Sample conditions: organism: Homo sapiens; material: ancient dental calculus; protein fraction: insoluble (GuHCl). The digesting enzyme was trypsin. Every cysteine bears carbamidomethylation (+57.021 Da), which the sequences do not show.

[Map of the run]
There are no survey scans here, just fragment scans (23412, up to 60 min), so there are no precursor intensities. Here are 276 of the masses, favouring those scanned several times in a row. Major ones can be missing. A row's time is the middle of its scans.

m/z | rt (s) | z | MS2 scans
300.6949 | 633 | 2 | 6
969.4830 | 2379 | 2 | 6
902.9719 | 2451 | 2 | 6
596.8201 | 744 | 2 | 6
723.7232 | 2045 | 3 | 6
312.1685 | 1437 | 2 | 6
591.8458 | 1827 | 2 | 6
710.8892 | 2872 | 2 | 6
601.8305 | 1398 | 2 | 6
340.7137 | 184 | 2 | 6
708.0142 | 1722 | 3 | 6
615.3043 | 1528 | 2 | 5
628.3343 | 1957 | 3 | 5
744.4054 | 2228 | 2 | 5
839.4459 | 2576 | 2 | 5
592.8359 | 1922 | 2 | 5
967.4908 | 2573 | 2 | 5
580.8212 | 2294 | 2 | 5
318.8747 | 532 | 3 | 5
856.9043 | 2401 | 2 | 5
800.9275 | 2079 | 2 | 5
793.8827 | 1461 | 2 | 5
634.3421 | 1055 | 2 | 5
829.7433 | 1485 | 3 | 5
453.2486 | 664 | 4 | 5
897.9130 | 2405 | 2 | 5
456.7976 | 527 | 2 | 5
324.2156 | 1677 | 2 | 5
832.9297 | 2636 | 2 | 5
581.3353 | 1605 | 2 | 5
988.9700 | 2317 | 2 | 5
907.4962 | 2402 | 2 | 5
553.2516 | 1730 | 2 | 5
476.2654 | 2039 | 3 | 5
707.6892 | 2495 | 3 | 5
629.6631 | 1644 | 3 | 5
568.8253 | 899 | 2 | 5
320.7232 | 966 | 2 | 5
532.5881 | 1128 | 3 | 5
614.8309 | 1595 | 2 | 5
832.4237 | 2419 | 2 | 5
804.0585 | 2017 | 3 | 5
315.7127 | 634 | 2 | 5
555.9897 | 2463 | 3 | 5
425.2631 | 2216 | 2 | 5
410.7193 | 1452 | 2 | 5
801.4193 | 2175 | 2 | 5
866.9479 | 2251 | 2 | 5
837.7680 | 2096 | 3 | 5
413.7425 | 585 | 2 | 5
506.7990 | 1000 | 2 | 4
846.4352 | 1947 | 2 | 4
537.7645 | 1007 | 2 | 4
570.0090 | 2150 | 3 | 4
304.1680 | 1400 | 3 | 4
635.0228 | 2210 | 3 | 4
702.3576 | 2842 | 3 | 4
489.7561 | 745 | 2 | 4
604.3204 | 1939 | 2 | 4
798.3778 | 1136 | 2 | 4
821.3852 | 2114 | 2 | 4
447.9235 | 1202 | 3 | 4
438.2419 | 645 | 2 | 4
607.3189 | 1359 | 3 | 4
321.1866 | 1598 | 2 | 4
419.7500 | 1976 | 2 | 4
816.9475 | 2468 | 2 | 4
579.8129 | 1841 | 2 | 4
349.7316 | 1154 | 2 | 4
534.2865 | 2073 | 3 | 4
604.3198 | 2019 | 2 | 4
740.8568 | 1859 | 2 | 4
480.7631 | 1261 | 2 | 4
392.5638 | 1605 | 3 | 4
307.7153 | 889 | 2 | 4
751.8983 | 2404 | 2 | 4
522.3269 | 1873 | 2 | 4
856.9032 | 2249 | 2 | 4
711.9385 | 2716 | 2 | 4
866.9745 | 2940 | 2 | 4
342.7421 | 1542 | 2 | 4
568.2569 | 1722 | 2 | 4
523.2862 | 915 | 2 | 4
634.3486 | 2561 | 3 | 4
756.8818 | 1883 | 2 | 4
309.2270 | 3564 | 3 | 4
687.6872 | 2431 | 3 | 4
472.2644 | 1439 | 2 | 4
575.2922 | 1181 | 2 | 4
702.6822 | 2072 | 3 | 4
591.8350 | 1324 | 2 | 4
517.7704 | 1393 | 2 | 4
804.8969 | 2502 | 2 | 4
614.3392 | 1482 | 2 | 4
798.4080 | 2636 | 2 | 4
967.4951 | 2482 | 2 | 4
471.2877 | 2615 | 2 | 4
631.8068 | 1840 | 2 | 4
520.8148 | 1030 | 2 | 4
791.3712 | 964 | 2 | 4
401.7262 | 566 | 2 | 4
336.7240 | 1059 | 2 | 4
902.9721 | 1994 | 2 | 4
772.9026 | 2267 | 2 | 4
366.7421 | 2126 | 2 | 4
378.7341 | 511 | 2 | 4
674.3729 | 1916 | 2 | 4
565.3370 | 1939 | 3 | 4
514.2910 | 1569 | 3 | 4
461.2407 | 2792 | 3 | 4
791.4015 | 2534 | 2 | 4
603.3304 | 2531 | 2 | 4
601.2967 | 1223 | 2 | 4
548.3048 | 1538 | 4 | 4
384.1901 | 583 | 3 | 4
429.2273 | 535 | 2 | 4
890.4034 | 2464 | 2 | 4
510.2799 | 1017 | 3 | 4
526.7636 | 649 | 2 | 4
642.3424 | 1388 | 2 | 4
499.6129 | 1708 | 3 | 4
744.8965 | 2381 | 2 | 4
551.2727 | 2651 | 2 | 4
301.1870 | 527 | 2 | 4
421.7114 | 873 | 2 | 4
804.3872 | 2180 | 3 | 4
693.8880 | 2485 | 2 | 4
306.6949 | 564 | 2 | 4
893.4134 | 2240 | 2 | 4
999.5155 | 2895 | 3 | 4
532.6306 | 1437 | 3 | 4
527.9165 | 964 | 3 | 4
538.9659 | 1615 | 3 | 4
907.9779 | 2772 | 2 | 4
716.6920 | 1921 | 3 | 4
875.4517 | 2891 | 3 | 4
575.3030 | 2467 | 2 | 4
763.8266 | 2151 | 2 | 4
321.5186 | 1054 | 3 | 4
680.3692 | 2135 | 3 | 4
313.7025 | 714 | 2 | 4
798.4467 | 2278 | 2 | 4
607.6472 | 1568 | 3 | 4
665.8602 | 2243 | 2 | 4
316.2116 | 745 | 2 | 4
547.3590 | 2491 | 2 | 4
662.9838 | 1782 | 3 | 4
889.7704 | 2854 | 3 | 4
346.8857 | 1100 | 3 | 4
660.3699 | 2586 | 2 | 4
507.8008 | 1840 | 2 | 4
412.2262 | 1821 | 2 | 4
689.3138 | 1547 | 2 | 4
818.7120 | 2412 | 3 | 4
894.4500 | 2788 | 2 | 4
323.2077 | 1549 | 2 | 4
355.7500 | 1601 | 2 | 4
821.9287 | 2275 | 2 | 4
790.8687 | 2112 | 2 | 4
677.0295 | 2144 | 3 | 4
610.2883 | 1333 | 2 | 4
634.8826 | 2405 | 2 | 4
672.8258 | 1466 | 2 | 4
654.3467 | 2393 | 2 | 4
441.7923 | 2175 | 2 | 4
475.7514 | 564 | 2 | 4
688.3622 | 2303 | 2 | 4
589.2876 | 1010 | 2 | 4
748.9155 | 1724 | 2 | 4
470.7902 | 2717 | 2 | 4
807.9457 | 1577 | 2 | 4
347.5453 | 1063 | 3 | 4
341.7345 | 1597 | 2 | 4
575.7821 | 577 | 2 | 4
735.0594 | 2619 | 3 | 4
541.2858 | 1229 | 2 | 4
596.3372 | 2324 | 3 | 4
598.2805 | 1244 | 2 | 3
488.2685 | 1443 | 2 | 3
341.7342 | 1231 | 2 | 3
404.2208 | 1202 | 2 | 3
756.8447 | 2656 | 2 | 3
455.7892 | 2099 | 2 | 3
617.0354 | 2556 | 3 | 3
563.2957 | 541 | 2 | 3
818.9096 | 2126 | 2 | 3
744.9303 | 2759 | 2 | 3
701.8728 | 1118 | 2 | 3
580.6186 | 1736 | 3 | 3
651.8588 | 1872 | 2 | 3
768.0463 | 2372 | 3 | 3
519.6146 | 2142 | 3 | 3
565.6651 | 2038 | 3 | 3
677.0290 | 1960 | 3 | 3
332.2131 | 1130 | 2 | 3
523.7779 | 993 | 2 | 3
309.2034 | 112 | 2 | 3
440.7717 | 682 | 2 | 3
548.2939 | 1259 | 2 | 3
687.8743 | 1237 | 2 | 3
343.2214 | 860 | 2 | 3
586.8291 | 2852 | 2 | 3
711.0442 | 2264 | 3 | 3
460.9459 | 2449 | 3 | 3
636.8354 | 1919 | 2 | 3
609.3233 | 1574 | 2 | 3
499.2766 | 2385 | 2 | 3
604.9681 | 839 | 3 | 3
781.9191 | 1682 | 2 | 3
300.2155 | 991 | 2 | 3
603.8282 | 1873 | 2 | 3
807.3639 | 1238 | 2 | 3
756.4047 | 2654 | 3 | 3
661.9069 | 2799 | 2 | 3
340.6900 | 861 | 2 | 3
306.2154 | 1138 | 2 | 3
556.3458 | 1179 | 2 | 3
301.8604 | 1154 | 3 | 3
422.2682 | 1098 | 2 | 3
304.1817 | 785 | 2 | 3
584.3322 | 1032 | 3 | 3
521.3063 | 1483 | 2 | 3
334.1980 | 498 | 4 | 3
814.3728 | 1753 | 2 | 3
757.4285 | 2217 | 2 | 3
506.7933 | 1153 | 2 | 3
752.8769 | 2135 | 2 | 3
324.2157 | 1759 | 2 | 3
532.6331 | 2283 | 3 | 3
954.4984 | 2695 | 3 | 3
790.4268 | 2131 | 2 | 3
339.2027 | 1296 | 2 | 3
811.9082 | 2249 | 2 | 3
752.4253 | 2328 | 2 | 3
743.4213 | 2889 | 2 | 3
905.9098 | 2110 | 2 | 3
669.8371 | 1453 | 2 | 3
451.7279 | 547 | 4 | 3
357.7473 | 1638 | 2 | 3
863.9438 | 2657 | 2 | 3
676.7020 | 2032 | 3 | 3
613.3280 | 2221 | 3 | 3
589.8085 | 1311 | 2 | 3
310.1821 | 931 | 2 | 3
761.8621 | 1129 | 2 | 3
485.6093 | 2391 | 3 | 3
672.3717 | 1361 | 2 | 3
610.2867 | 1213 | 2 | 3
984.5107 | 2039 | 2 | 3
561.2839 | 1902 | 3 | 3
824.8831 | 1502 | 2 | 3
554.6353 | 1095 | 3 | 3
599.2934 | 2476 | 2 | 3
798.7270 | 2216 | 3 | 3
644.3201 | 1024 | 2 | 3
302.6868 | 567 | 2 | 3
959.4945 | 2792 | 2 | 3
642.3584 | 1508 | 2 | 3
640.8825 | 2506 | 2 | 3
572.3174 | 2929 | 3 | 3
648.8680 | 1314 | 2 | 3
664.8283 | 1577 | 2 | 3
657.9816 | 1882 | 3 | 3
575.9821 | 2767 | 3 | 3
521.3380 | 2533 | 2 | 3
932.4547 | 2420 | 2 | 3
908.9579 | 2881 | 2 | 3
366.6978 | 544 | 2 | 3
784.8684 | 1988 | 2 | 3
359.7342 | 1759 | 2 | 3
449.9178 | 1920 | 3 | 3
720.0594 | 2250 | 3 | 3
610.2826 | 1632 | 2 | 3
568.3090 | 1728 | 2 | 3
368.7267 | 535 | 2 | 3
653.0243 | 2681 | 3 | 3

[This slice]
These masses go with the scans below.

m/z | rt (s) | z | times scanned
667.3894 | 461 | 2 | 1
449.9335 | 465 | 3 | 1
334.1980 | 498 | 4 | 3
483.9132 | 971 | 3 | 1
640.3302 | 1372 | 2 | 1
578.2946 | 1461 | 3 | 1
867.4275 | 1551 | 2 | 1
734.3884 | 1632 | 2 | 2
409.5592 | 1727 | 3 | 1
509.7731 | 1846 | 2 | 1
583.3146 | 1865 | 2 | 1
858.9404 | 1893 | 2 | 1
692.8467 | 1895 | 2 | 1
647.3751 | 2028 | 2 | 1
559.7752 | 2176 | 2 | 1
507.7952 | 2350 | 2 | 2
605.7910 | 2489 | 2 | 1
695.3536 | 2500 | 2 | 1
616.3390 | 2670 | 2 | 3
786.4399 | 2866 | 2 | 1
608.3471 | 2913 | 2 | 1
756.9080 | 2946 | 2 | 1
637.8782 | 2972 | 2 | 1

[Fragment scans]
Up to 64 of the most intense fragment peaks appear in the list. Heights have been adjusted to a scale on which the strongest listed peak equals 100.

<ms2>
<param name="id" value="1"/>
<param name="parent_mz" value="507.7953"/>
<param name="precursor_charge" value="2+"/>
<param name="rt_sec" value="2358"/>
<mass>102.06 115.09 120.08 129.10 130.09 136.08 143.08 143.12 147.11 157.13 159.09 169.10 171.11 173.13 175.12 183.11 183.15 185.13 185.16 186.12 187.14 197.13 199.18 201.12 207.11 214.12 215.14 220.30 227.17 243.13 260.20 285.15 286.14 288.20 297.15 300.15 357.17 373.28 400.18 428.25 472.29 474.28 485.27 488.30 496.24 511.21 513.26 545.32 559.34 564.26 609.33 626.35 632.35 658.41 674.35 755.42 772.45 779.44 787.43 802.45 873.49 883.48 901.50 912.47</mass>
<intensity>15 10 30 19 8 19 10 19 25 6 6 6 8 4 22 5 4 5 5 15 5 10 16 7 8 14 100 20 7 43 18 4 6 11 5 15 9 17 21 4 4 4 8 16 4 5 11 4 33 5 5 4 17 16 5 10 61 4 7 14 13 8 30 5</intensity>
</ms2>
Proposed peptides:
  LENVADLLK	confident
Matched peaks: {"215.14": "a(2)+", "772.45": "y(7)+", "243.13": "b(2)+", "559.34": "y(5)+", "901.50": "y(8)+", "147.11": "y(1)+", "400.18": "internal NVAD", "129.10": "y(1)-H2O+", "143.12": "internal VA-CO", "260.20": "y(2)+", "373.28": "y(3)+", "488.30": "y(4)+", "658.41": "y(6)+", "199.18": "internal LL-CO", "186.12": "internal NV-CO", "102.06": "immonium E", "300.15": "internal ADL", "214.12": "internal NV", "755.42": "y(7)-NH3+", "357.17": "b(3)+", "171.11": "internal VA", "883.48": "y(8)-H2O+", "130.09": "y(1)-NH3+", "227.17": "internal LL", "286.14": "internal VAD", "285.15": "internal NVA"}

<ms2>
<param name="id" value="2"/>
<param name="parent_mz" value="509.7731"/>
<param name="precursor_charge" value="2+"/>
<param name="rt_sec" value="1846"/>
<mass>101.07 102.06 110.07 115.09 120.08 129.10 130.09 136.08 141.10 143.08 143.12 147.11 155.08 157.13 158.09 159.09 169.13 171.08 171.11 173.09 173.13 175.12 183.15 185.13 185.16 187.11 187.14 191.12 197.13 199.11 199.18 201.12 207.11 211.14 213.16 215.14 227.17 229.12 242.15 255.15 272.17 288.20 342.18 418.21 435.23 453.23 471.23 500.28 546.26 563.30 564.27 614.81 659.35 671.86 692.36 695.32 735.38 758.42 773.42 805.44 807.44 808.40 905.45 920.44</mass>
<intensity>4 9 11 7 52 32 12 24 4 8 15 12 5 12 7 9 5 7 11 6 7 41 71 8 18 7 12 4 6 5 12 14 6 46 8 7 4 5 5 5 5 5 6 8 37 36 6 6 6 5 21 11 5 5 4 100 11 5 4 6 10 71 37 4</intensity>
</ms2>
Proposed peptides:
  IPLMEPYR	confident
Matched peaks: {"695.32": "y(5)+", "808.40": "y(6)+", "183.15": "a(2)+", "211.14": "b(2)+", "175.12": "y(1)+", "435.23": "y(3)+", "905.45": "y(7)+", "453.23": "y(7)++", "136.08": "immonium Y", "564.27": "y(4)+", "102.06": "immonium E", "418.21": "y(3)-NH3+", "158.09": "y(1)-NH3+", "342.18": "internal PLM", "471.23": "internal PLME", "546.26": "y(4)-H2O+"}

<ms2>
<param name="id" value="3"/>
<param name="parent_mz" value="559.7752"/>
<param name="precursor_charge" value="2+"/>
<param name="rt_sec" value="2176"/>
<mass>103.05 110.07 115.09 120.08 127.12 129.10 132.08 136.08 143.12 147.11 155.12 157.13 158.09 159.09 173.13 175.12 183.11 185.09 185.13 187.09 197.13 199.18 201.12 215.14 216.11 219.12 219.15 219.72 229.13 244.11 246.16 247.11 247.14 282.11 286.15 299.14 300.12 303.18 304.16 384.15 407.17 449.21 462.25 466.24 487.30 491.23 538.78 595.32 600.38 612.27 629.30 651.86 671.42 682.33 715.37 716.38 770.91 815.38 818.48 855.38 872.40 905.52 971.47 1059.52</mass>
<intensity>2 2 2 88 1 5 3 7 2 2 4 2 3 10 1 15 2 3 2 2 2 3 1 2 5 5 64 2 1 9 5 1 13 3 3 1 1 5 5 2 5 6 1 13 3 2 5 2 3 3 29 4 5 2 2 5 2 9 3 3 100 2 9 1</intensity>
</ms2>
Proposed peptides:
  FVGWYYGAR	confident
Matched peaks: {"872.40": "y(7)+", "120.08": "immonium F", "219.15": "a(2)+", "629.30": "y(5)+", "175.12": "y(1)+", "466.24": "y(4)+", "247.14": "b(2)+", "159.09": "immonium W", "815.38": "y(6)+", "244.11": "internal GW", "971.47": "y(8)+", "136.08": "immonium Y", "449.21": "y(4)-NH3+", "216.11": "internal GW-CO", "407.17": "internal GWY", "246.16": "y(2)+", "303.18": "y(3)+", "304.16": "b(3)+", "158.09": "y(1)-NH3+", "612.27": "y(5)-NH3+", "855.38": "b(7)-H2O+", "384.15": "internal YYG", "229.13": "y(2)-NH3+"}

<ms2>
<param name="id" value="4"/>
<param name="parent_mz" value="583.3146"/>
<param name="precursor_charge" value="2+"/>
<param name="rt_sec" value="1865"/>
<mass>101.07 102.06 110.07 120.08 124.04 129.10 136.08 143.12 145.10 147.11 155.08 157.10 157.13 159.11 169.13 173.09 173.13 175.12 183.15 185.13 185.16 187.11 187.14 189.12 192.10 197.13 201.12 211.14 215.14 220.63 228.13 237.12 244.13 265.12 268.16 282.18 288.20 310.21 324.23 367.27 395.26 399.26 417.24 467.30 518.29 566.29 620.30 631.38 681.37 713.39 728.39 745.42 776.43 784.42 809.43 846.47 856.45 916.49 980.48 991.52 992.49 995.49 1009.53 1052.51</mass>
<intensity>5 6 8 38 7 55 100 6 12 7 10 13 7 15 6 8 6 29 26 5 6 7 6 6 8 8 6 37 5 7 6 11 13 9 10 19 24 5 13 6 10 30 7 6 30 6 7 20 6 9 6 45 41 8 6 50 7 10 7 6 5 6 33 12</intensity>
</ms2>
Proposed peptides:
  GVYTNLTEIR	confident
Matched peaks: {"136.08": "immonium Y", "129.10": "a(2)+", "846.47": "y(7)+", "745.42": "y(6)+", "1009.53": "y(8)+", "518.29": "y(4)+", "175.12": "y(1)+", "288.20": "y(2)+", "631.38": "y(5)+", "157.10": "b(2)+", "237.12": "internal YT-CO", "265.12": "internal YT", "197.13": "internal LT-H2O", "417.24": "y(3)+", "187.14": "internal LT-CO", "228.13": "internal NL", "728.39": "y(6)-NH3+", "102.06": "immonium E", "215.14": "internal LT"}

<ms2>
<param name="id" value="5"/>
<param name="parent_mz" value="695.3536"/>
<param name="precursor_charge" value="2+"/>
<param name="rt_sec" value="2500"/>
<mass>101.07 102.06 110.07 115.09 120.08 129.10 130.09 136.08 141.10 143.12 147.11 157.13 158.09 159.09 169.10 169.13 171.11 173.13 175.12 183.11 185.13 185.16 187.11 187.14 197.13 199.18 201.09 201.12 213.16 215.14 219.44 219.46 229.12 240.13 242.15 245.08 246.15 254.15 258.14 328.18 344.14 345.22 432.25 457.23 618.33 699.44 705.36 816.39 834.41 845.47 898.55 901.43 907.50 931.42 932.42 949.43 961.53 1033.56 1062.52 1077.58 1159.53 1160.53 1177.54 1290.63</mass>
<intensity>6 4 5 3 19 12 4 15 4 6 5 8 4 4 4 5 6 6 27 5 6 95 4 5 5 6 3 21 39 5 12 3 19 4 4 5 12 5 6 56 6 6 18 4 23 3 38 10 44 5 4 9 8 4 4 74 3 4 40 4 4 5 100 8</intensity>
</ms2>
Proposed peptides:
  VLDLDESWSVAR	confident
Matched peaks: {"1177.54": "y(10)+", "185.16": "a(2)+", "949.43": "y(8)+", "328.18": "b(3)+", "834.41": "y(7)+", "1062.52": "y(9)+", "213.16": "b(2)+", "705.36": "y(6)+", "175.12": "y(1)+", "618.33": "y(5)+", "201.12": "internal LD-CO", "229.12": "internal LD", "432.25": "y(4)+", "246.15": "y(2)+", "816.39": "y(7)-H2O+", "1290.63": "y(11)+", "171.11": "internal VA", "258.14": "internal SVA", "344.14": "internal DLD", "143.12": "internal VA-CO", "345.22": "y(3)+", "1160.53": "y(10)-H2O+ M+1", "245.08": "internal DE", "1159.53": "y(10)-H2O+", "457.23": "internal LDLD", "187.11": "internal SV", "158.09": "y(1)-NH3+", "102.06": "immonium E", "159.09": "immonium W", "169.10": "internal SV-H2O", "932.42": "y(8)-H2O+ M+1", "931.42": "y(8)-H2O+", "240.13": "internal SVA-H2O"}

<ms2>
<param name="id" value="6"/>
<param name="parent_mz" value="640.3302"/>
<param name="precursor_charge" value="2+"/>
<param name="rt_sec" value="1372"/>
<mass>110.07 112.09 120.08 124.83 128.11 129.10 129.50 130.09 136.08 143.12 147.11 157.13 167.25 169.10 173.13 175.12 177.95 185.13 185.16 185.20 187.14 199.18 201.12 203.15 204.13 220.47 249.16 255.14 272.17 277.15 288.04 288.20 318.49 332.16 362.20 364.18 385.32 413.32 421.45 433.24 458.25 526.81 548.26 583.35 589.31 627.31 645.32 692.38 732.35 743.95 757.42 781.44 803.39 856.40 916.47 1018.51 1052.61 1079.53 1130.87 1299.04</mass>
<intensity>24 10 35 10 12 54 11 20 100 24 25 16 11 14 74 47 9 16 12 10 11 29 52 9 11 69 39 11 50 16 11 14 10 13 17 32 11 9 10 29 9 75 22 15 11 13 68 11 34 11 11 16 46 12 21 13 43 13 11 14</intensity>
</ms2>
Proposed peptides:
  SIYIASPN[Deamidated]AGTGK	confident
Matched peaks: {"136.08": "immonium Y", "173.13": "a(2)+", "645.32": "y(7)+", "129.10": "y(1)-H2O+", "201.12": "b(2)+", "803.39": "y(9)+", "732.35": "y(8)+", "364.18": "b(3)+", "433.24": "y(5)+", "147.11": "y(1)+", "548.26": "y(6)+", "916.47": "y(10)+", "130.09": "y(1)-NH3+", "362.20": "y(4)+", "1079.53": "y(11)+", "627.31": "y(7)-H2O+", "204.13": "y(2)+"}

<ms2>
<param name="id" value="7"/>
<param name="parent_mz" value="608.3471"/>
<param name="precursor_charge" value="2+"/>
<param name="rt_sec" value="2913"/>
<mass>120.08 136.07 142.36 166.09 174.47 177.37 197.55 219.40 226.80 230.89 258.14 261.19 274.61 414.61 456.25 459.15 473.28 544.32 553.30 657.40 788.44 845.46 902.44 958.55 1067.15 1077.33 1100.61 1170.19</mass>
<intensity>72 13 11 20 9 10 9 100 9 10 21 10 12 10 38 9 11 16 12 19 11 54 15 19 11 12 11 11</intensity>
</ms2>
Proposed peptides:
  SGIIGMLAAAVGR	confident
Matched peaks: {"845.46": "y(9)+", "456.25": "y(5)-NH3+", "258.14": "b(3)+", "958.55": "y(10)+", "657.40": "y(7)+", "544.32": "y(6)+", "473.28": "y(5)+", "788.44": "y(8)+"}

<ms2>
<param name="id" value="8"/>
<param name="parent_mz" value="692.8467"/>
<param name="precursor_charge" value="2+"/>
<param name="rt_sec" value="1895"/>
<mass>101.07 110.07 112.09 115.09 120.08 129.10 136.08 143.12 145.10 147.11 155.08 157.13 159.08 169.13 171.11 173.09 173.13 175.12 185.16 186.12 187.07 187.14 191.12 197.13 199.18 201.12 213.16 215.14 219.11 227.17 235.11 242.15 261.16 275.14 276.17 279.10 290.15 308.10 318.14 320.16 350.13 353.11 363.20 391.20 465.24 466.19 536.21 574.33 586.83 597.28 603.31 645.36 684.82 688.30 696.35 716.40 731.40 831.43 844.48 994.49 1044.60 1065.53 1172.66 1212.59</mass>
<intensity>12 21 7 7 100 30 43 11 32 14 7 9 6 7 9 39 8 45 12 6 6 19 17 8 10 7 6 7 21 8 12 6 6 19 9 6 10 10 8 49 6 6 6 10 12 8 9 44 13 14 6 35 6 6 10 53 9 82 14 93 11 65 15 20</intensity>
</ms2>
Proposed peptides:
  TAFAYDAAGQLTR	confident
Matched peaks: {"120.08": "immonium F", "994.49": "y(9)+", "831.43": "y(8)+", "1065.53": "y(10)+", "716.40": "y(7)+", "320.16": "b(3)+", "175.12": "y(1)+", "574.33": "y(5)+", "136.08": "immonium Y", "173.09": "b(2)+", "645.36": "y(6)+", "145.10": "a(2)+", "219.11": "internal AF", "1212.59": "y(11)+", "187.14": "internal LT-CO", "191.12": "internal AF-CO", "235.11": "internal AY", "101.07": "immonium Q", "391.20": "b(4)+", "290.15": "internal AFA", "276.17": "y(2)+", "197.13": "internal LT-H2O", "112.09": "immonium R-NH3", "215.14": "internal LT", "155.08": "b(2)-H2O+", "350.13": "internal AYD", "187.07": "internal DA", "363.20": "a(4)+", "242.15": "internal QL", "279.10": "internal YD", "159.08": "internal DA-CO"}

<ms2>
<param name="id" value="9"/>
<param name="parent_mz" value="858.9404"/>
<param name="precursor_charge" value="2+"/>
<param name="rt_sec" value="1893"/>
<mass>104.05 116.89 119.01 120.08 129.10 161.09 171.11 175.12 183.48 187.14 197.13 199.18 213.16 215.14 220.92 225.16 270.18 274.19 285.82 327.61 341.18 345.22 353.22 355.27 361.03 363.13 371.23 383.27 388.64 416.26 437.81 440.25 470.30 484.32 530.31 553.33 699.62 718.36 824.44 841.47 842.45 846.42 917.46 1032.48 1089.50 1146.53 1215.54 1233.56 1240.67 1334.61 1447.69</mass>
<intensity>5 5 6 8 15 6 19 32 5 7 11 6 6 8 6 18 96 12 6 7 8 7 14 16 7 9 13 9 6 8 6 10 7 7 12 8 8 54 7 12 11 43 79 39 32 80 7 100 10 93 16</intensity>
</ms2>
Proposed peptides:
  IGVLTSGGDAQGMNAAVR	confident
Matched peaks: {"1233.56": "y(13)+", "270.18": "b(3)+", "1334.61": "y(14)+", "1146.53": "y(12)+", "917.46": "y(9)+", "718.36": "y(7)+", "846.42": "y(8)+", "1032.48": "y(10)+", "175.12": "y(1)+", "1089.50": "y(11)+", "171.11": "b(2)+", "1447.69": "y(15)+", "355.27": "a(4)+", "371.23": "internal GVLT", "274.19": "y(2)+", "530.31": "y(5)+", "197.13": "internal LT-H2O", "383.27": "b(4)+", "553.33": "b(6)-H2O+", "416.26": "y(4)+", "215.14": "internal LT", "345.22": "y(3)+", "1215.54": "y(13)-H2O+", "484.32": "b(5)+", "187.14": "internal LT-CO", "213.16": "internal VL"}

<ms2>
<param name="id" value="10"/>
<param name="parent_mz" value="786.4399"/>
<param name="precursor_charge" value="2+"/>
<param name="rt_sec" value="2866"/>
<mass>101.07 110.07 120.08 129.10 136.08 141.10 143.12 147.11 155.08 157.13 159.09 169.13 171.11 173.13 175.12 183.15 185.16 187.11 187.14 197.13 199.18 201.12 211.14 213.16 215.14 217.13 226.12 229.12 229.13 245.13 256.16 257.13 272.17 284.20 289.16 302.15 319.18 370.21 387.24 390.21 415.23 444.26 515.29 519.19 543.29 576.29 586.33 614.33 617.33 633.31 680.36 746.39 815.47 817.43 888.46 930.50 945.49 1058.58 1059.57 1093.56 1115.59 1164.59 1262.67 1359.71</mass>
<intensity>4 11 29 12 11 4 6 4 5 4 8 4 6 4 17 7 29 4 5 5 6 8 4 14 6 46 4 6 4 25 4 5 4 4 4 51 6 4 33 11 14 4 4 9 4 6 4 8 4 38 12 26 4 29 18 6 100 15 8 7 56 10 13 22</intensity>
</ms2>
Proposed peptides:
  LIPFGVGAAIGWTGGR	confident
Matched peaks: {"945.49": "y(10)+", "302.15": "internal PFG", "633.31": "y(6)+", "120.08": "immonium F", "817.43": "y(8)+", "746.39": "y(7)+", "888.46": "y(9)+", "175.12": "y(1)+", "415.23": "internal IPFG", "390.21": "y(4)+", "159.09": "immonium W", "576.29": "y(5)+", "199.18": "a(2)+", "256.16": "internal AAI", "289.16": "y(3)+"}

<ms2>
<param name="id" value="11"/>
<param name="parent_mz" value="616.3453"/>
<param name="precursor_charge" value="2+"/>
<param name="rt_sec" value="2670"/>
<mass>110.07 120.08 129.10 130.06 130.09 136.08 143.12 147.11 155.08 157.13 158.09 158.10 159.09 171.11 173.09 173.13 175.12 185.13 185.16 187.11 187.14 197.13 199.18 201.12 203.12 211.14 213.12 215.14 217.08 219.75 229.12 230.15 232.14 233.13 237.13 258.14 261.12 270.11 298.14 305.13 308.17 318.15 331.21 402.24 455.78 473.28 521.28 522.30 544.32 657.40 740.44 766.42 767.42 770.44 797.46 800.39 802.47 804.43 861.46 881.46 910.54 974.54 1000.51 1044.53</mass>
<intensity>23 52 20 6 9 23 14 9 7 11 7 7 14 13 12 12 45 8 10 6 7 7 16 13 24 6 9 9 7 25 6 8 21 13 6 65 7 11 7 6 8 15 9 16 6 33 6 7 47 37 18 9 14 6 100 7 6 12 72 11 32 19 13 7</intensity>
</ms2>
Against scan 7, the neutral mass is about 16.00 Da heavier. Shared peaks include scan 7's b(3)+, y(5)+, y(6)+ and y(7)+. Shifted by that mass: scan 7's y(8)+ to 804.43, y(9)+ to 861.46, y(10)+ to 974.54.
Proposed peptides:
  SGIIGM[Oxidation]LAAAVGR	confident
Matched peaks: {"797.46": "y(9)-CH4SO+", "861.46": "y(9)+", "258.14": "b(3)+", "544.32": "y(6)+", "175.12": "y(1)+", "657.40": "y(7)+", "473.28": "y(5)+", "910.54": "y(10)-CH4SO+", "232.14": "y(2)+", "974.54": "y(10)+", "740.44": "y(8)-CH4SO+", "402.24": "y(4)+", "318.15": "internal IGM[Oxidation]", "804.43": "y(8)+", "331.21": "y(3)+", "230.15": "a(3)+", "158.09": "y(1)-NH3+"}

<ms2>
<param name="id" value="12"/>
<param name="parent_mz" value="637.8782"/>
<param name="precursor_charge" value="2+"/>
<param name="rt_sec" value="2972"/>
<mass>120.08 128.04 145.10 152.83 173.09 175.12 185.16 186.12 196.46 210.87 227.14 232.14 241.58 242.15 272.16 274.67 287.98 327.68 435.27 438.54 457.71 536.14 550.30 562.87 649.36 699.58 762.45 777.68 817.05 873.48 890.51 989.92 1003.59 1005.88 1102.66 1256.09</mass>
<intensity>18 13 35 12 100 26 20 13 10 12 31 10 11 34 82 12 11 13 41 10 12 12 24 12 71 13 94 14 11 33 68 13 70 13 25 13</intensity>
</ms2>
Proposed peptides:
  TAVLQIVDLFR	confident
Matched peaks: {"173.09": "b(2)+", "762.45": "y(6)+", "272.16": "b(3)+", "649.36": "y(5)+", "1003.59": "y(8)+", "890.51": "y(7)+", "435.27": "y(3)+", "145.10": "a(2)+", "242.15": "internal LQ", "873.48": "y(7)-NH3+", "175.12": "y(1)+", "1102.66": "y(9)+", "550.30": "y(4)+", "120.08": "immonium F"}

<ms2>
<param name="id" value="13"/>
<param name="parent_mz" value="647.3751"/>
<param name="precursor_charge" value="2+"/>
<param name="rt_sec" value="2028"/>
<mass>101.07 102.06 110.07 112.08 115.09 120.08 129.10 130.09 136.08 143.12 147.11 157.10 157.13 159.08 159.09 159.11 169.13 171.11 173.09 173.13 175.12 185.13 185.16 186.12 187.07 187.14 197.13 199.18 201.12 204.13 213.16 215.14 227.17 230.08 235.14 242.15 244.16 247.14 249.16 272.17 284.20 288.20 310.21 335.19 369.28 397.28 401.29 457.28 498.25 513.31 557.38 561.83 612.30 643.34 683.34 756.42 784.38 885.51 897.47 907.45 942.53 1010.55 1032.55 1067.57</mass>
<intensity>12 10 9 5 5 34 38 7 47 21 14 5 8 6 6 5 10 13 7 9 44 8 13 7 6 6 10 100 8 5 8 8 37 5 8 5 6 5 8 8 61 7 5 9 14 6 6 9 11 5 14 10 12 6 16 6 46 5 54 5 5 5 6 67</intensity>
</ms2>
Proposed peptides:
  LLGIITANYSTK	confident
Matched peaks: {"199.18": "a(2)+", "1067.57": "y(10)+", "284.20": "b(3)+", "897.47": "y(8)+", "136.08": "immonium Y", "784.38": "y(7)+", "129.10": "y(1)-H2O+", "227.17": "b(2)+", "143.12": "internal LG-CO", "683.34": "y(6)+", "369.28": "a(4)+", "147.11": "y(1)+", "171.11": "internal LG", "612.30": "y(5)+", "498.25": "y(4)+", "197.13": "internal IT-H2O", "335.19": "y(3)+", "215.14": "internal IT", "173.09": "internal TA", "130.09": "y(1)-NH3+", "397.28": "b(4)+", "187.14": "internal IT-CO", "942.53": "b(9)-NH3+", "1010.55": "y(9)+"}

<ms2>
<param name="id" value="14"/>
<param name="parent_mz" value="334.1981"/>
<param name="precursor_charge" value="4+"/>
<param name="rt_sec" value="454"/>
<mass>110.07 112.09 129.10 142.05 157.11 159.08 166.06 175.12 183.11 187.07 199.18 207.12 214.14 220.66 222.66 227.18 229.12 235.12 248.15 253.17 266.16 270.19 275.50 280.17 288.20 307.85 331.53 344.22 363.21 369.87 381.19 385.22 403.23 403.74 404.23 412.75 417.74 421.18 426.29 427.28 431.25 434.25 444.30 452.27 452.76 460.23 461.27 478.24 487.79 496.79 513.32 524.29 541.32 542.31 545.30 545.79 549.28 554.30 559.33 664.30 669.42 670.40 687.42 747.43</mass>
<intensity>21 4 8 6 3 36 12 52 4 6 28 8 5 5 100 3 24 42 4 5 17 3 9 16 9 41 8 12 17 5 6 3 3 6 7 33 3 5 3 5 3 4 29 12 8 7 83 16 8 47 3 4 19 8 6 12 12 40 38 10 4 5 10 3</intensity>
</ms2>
Proposed peptides:
  ILDAPHKDLRR	confident
Matched peaks: {"222.66": "y(3)++", "461.27": "y(7)++", "175.12": "y(1)+", "496.79": "y(8)++", "235.12": "internal PH", "307.85": "y(7)+++", "554.30": "y(9)++", "559.33": "y(4)+", "159.08": "internal DA-CO", "412.75": "y(6)++", "444.30": "y(3)+", "199.18": "a(2)+", "229.12": "internal LD", "110.07": "immonium H", "541.32": "y(4)-H2O+", "266.16": "internal HK", "363.21": "internal PHK", "478.24": "internal PHKD", "280.17": "y(4)++", "452.27": "y(7)-H2O++", "344.22": "y(5)++", "545.79": "y(9)-NH3++", "687.42": "y(5)+", "275.50": "y(6)+++", "452.76": "y(7)-NH3++", "207.12": "internal PH-CO", "487.79": "y(8)-H2O++", "331.53": "y(8)+++", "542.31": "y(4)-NH3+", "404.23": "y(6)-NH3++", "187.07": "internal DA", "545.30": "y(9)-H2O++", "381.19": "internal HKD", "403.74": "y(6)-H2O++", "421.18": "internal DAPH", "670.40": "y(5)-NH3+", "369.87": "y(9)+++", "427.28": "y(3)-NH3+", "214.14": "y(3)-NH3++", "112.09": "immonium R-NH3", "669.42": "y(5)-H2O+", "434.25": "internal APHK", "157.11": "y(1)-H2O+", "385.22": "internal DLR", "270.19": "internal LR", "747.43": "internal PHKDLR", "227.18": "b(2)+", "426.29": "y(3)-H2O+"}

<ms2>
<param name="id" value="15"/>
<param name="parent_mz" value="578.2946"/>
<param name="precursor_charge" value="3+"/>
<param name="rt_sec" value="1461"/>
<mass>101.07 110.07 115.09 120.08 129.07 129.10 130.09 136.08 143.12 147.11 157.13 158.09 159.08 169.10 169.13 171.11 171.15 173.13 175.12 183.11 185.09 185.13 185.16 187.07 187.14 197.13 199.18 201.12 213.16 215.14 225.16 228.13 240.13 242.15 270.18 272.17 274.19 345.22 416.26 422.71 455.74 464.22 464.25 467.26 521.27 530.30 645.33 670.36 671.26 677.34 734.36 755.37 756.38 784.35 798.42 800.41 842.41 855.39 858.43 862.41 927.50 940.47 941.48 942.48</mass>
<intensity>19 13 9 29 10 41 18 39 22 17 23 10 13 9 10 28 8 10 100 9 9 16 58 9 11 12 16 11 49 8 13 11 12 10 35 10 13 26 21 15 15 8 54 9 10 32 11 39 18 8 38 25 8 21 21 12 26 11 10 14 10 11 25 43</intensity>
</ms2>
Compared with scan 9, the neutral mass is about 16.00 Da heavier. Recurring here: scan 9's b(2)+, b(3)+, y(1)+, y(2)+, y(3)+, y(4)+ and y(5)+. Moved by the same mass: that scan's y(7)+ to 734.36, y(8)+ to 862.41.
Proposed peptides:
  IGVLTSGGDAQGM[Oxidation]NAAVR	confident
Matched peaks: {"175.12": "y(1)+", "670.36": "y(7)-CH4SO+", "734.36": "y(7)+", "270.18": "b(3)+", "530.30": "y(5)+", "171.11": "b(2)+", "345.22": "y(3)+", "143.12": "a(2)+", "416.26": "y(4)+", "798.42": "y(8)-CH4SO+", "101.07": "immonium Q", "862.41": "y(8)+", "274.19": "y(2)+", "800.41": "b(9)+", "242.15": "internal AAV", "158.09": "y(1)-NH3+", "677.34": "y(6)+"}

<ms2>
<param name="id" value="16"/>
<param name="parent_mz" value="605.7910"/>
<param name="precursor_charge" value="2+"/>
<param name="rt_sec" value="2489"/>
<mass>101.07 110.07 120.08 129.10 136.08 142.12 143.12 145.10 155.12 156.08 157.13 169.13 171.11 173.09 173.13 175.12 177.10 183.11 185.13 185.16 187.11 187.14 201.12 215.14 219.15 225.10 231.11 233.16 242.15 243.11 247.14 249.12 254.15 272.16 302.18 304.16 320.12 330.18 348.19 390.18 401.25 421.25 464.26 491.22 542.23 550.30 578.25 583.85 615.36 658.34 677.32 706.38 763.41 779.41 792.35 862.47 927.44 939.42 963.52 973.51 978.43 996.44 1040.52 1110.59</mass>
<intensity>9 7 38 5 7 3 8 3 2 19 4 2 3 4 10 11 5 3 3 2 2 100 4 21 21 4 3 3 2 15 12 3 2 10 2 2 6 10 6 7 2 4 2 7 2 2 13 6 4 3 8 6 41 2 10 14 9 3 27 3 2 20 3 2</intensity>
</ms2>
Proposed peptides:
  TLGFDVSTFSH	confident
Matched peaks: {"187.14": "a(2)+", "120.08": "immonium F", "215.14": "b(2)+", "996.44": "y(9)+", "156.08": "y(1)+", "243.11": "y(2)+", "578.25": "y(5)+", "272.16": "b(3)+", "792.35": "y(7)+", "143.12": "internal LG-CO", "677.32": "y(6)+", "491.22": "y(4)+", "390.18": "y(3)+", "110.07": "immonium H", "320.12": "internal GFD", "225.10": "y(2)-H2O+", "171.11": "internal LG", "249.12": "internal TF", "939.42": "y(8)+", "231.11": "internal TF-H2O", "978.43": "y(9)-H2O+", "187.11": "internal VS", "254.15": "b(3)-H2O+"}

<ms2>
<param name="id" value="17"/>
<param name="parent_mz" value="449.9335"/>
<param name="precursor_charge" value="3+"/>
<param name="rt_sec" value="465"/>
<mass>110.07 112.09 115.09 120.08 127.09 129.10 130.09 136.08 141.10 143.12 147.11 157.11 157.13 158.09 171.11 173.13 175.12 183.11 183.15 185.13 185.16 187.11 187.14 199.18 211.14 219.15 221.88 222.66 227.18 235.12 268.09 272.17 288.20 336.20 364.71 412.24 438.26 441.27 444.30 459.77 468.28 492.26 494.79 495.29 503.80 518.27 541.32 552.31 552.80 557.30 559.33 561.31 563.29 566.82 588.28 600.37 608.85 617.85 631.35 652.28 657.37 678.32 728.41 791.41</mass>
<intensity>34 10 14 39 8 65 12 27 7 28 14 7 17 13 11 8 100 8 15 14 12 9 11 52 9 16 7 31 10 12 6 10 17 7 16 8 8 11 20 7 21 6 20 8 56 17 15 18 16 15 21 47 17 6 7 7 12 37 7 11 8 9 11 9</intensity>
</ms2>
Relative to scan 14, the neutral mass is about 14.02 Da heavier. Recurring here: scan 14's b(2)+, y(1)+, y(3)+, y(3)++ and y(4)+. Shifted by that mass, divided by the ion's charge: scan 14's y(7)++ to 468.28, y(8)++ to 503.80, y(8)+++ to 336.20, y(9)++ to 561.31.
Proposed peptides:
  ILDAPHK[Methyl]DLRR	fairly confident
Matched peaks: {"175.12": "y(1)+", "503.80": "y(8)++", "199.18": "a(2)+", "561.31": "y(9)++", "617.85": "y(10)++", "110.07": "immonium H", "222.66": "y(3)++", "468.28": "y(7)++", "559.33": "y(4)+", "494.79": "y(8)-H2O++", "444.30": "y(3)+", "552.31": "y(9)-H2O++", "552.80": "y(9)-NH3++", "541.32": "y(4)-H2O+", "158.09": "y(1)-NH3+", "608.85": "y(10)-H2O++", "235.12": "internal PH", "227.18": "b(2)+", "112.09": "immonium R-NH3", "495.29": "y(8)-NH3++", "412.24": "y(10)+++", "157.11": "y(1)-H2O+", "336.20": "y(8)+++", "459.77": "y(7)-NH3++", "492.26": "internal PHK[Methyl]D"}

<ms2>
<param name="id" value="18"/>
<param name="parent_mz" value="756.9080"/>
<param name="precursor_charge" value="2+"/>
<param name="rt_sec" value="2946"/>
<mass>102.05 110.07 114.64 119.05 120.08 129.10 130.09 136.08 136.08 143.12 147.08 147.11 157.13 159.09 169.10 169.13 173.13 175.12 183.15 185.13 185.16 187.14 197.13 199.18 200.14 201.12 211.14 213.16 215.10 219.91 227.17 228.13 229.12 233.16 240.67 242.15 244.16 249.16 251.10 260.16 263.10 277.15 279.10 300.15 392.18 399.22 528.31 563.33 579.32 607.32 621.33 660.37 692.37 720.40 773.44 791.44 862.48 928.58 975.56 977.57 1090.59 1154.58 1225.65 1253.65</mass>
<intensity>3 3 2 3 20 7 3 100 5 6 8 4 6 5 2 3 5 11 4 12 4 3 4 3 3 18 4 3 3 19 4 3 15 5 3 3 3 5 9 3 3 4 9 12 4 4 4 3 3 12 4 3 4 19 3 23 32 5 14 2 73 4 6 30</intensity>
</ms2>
Proposed peptides:
  DLAVAHIAALDYLAG	confident
Matched peaks: {"136.08": "immonium Y", "1090.59": "b(11)+", "862.48": "b(9)+", "1253.65": "b(12)+", "791.44": "b(8)+", "720.40": "b(7)+", "201.12": "a(2)+", "229.12": "b(2)+", "975.56": "b(10)+", "300.15": "b(3)+", "607.32": "b(6)+", "185.13": "internal LA", "251.10": "internal DY-CO", "279.10": "internal DY", "147.08": "y(2)+", "1225.65": "a(12)+", "157.13": "internal LA-CO", "249.16": "internal YL-CO", "392.18": "internal LDY", "277.15": "internal YL", "399.22": "b(4)+", "242.15": "y(3)-H2O+", "110.07": "immonium H", "579.32": "a(6)+", "260.16": "y(3)+"}

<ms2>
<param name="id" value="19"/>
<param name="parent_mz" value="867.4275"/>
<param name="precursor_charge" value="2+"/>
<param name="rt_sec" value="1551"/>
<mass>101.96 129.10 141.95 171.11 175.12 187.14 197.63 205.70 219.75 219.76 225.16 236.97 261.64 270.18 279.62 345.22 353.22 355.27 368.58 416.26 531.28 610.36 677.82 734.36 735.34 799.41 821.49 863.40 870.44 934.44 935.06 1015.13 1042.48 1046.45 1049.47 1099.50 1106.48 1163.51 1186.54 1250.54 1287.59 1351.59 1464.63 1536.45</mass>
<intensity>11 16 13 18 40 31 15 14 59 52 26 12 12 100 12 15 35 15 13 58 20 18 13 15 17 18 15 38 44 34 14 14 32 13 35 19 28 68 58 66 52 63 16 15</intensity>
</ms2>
Compared with scan 15, the neutral mass is about 0.98 Da heavier. Shared peaks include scan 15's b(2)+, b(3)+, y(1)+, y(3)+ and y(4)+. Shifted by that mass: that scan's y(5)+ to 531.28, y(7)+ to 735.34, y(8)+ to 863.40.
Proposed peptides:
  IGVLTSGGDAQGM[Oxidation]N[Deamidated]AAVR	fairly confident
Matched peaks: {"270.18": "b(3)+", "1163.51": "y(12)+", "1250.54": "y(13)+", "1351.59": "y(14)+", "416.26": "y(4)+", "1186.54": "b(13)-NH3+", "1287.59": "y(14)-CH4SO+", "870.44": "y(9)-CH4SO+", "175.12": "y(1)+", "863.40": "y(8)+", "1049.47": "y(10)+", "934.44": "y(9)+", "1042.48": "y(11)-CH4SO+", "1106.48": "y(11)+", "531.28": "y(5)+", "1099.50": "y(12)-CH4SO+", "799.41": "y(8)-CH4SO+", "610.36": "b(7)-H2O+", "171.11": "b(2)+", "735.34": "y(7)+", "345.22": "y(3)+"}

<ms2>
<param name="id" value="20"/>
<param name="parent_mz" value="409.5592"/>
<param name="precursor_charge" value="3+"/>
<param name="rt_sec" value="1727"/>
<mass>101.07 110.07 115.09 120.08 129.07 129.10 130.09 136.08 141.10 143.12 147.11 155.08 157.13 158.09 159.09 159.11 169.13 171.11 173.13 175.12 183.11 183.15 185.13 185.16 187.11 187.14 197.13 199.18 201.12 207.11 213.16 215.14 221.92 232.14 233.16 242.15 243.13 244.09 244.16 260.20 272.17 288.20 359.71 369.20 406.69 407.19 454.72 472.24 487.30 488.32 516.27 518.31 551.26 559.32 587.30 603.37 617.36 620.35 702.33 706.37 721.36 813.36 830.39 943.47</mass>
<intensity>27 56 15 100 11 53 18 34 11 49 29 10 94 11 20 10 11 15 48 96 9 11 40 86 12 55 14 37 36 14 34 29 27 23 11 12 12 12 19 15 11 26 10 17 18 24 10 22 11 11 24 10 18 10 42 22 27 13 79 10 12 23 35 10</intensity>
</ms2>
Proposed peptides:
  VLALQDAFHGR	confident
Matched peaks: {"120.08": "immonium F", "175.12": "y(1)+", "157.13": "internal LA-CO", "185.16": "a(2)+", "702.33": "y(6)+", "110.07": "immonium H", "587.30": "y(5)+", "185.13": "internal LA", "830.39": "y(7)+", "213.16": "b(2)+", "101.07": "immonium Q", "407.19": "y(7)-NH3++", "516.27": "y(4)+", "232.14": "y(2)+", "813.36": "y(7)-NH3+", "472.24": "y(8)++", "406.69": "y(7)-H2O++", "369.20": "y(3)+", "244.09": "internal QD", "242.15": "internal LQ", "158.09": "y(1)-NH3+", "943.47": "y(8)+"}

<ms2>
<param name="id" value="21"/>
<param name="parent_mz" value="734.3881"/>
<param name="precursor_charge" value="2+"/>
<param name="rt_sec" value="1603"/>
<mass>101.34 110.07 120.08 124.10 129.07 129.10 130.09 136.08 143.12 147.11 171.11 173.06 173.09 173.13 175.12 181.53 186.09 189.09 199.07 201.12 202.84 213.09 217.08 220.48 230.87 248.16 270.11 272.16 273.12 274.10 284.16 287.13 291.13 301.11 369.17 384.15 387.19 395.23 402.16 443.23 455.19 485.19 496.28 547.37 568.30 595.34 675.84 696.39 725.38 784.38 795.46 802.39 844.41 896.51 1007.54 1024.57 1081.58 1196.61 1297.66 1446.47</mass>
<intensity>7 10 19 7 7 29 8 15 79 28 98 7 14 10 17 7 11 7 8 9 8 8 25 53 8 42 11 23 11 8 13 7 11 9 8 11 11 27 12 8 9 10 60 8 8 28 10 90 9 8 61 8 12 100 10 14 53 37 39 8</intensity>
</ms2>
Proposed peptides:
  VATDGQTVTVTFTK	confident
Matched peaks: {"896.51": "y(8)+", "171.11": "b(2)+", "696.39": "y(6)+", "143.12": "a(2)+", "795.46": "y(7)+", "496.28": "y(4)+", "1081.58": "y(10)+", "248.16": "y(2)+", "1297.66": "y(12)+", "1196.61": "y(11)+", "129.10": "y(1)-H2O+", "595.34": "y(5)+", "147.11": "y(1)+", "395.23": "y(3)+", "217.08": "internal TD", "272.16": "b(3)+", "120.08": "immonium F", "1024.57": "y(9)+", "173.09": "internal AT", "402.16": "internal TDGQ", "387.19": "b(4)+", "186.09": "internal GQ", "1007.54": "y(9)-NH3+", "675.84": "y(13)-H2O++", "173.13": "internal TV-CO", "301.11": "internal DGQ", "201.12": "internal TV", "725.38": "precursor-H2O++", "199.07": "internal TD-H2O", "130.09": "y(1)-NH3+", "274.10": "internal TDG", "369.17": "b(4)-H2O+", "173.06": "internal DG", "189.09": "internal TD-CO", "287.13": "internal GQT"}

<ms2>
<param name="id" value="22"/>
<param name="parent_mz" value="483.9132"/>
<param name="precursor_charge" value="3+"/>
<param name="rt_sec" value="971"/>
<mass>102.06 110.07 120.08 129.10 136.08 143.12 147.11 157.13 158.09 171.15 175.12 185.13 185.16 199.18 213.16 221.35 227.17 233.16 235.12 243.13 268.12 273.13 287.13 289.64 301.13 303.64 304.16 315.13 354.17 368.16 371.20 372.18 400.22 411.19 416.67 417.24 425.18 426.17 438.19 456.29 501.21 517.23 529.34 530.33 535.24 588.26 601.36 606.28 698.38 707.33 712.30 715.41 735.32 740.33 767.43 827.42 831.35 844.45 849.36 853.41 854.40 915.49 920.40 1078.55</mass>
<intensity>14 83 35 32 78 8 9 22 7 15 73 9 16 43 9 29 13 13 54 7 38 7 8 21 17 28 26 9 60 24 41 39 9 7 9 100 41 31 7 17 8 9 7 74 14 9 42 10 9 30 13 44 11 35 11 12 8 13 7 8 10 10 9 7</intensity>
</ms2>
Proposed peptides: not identified

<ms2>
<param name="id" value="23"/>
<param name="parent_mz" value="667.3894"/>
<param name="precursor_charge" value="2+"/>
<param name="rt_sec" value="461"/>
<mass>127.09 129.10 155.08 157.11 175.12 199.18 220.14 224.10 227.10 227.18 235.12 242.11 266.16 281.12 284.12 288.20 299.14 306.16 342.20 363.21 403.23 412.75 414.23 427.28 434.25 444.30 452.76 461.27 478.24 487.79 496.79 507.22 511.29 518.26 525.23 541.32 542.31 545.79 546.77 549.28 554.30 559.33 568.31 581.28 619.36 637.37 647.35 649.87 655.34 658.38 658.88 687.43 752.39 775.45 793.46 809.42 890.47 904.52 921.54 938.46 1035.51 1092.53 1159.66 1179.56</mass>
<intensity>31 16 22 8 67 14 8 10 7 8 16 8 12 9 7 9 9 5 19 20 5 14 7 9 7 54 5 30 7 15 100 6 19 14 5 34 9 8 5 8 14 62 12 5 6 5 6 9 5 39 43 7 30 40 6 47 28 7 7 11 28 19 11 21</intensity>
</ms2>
The same neutral mass as scan 14, at another charge and at about the same time. The peaks in common include scan 14's y(1)+, y(3)+, y(4)+, y(5)+, y(6)++, y(7)++, y(8)++ and y(9)++.
Proposed peptides:
  ILDAPHKDLRR	confident
Matched peaks: {"496.79": "y(8)++", "175.12": "y(1)+", "559.33": "y(4)+", "444.30": "y(3)+", "658.88": "precursor-NH3++", "775.45": "b(7)+", "658.38": "precursor-H2O++", "541.32": "y(4)-H2O+", "461.27": "y(7)++", "890.47": "b(8)+", "363.21": "internal PHK", "342.20": "b(3)+", "235.12": "internal PH", "487.79": "y(8)-H2O++", "199.18": "a(2)+", "412.75": "y(6)++", "554.30": "y(9)++", "266.16": "internal HK", "1159.66": "b(10)+", "542.31": "y(4)-NH3+", "427.28": "y(3)-NH3+", "227.18": "b(2)+", "157.11": "y(1)-H2O+", "545.79": "y(9)-NH3++", "434.25": "internal APHK", "284.12": "internal DAP", "921.54": "y(7)+", "904.52": "y(7)-NH3+", "687.43": "y(5)+", "478.24": "internal PHKD", "647.35": "b(6)+", "619.36": "a(6)+", "306.16": "internal APH", "452.76": "y(7)-NH3++"}

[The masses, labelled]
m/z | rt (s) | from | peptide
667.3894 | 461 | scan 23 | ILDAPHKDLRR
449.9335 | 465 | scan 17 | ILDAPHK[Methyl]DLRR
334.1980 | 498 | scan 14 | ILDAPHKDLRR
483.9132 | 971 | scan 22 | unassigned
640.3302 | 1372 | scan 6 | SIYIASPN[Deamidated]AGTGK
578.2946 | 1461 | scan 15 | IGVLTSGGDAQGM[Oxidation]NAAVR
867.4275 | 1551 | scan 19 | IGVLTSGGDAQGM[Oxidation]N[Deamidated]AAVR
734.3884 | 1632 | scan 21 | VATDGQTVTVTFTK
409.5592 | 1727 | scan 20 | VLALQDAFHGR
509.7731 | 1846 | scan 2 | IPLMEPYR
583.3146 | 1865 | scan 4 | GVYTNLTEIR
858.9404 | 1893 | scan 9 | IGVLTSGGDAQGMNAAVR
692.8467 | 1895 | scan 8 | TAFAYDAAGQLTR
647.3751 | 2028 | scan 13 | LLGIITANYSTK
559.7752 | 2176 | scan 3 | FVGWYYGAR
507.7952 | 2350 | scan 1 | LENVADLLK
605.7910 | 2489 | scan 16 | TLGFDVSTFSH
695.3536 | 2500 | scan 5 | VLDLDESWSVAR
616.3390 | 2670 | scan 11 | SGIIGM[Oxidation]LAAAVGR
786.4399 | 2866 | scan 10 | LIPFGVGAAIGWTGGR
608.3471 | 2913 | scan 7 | SGIIGMLAAAVGR
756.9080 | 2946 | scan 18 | DLAVAHIAALDYLAG
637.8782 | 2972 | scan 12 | TAVLQIVDLFR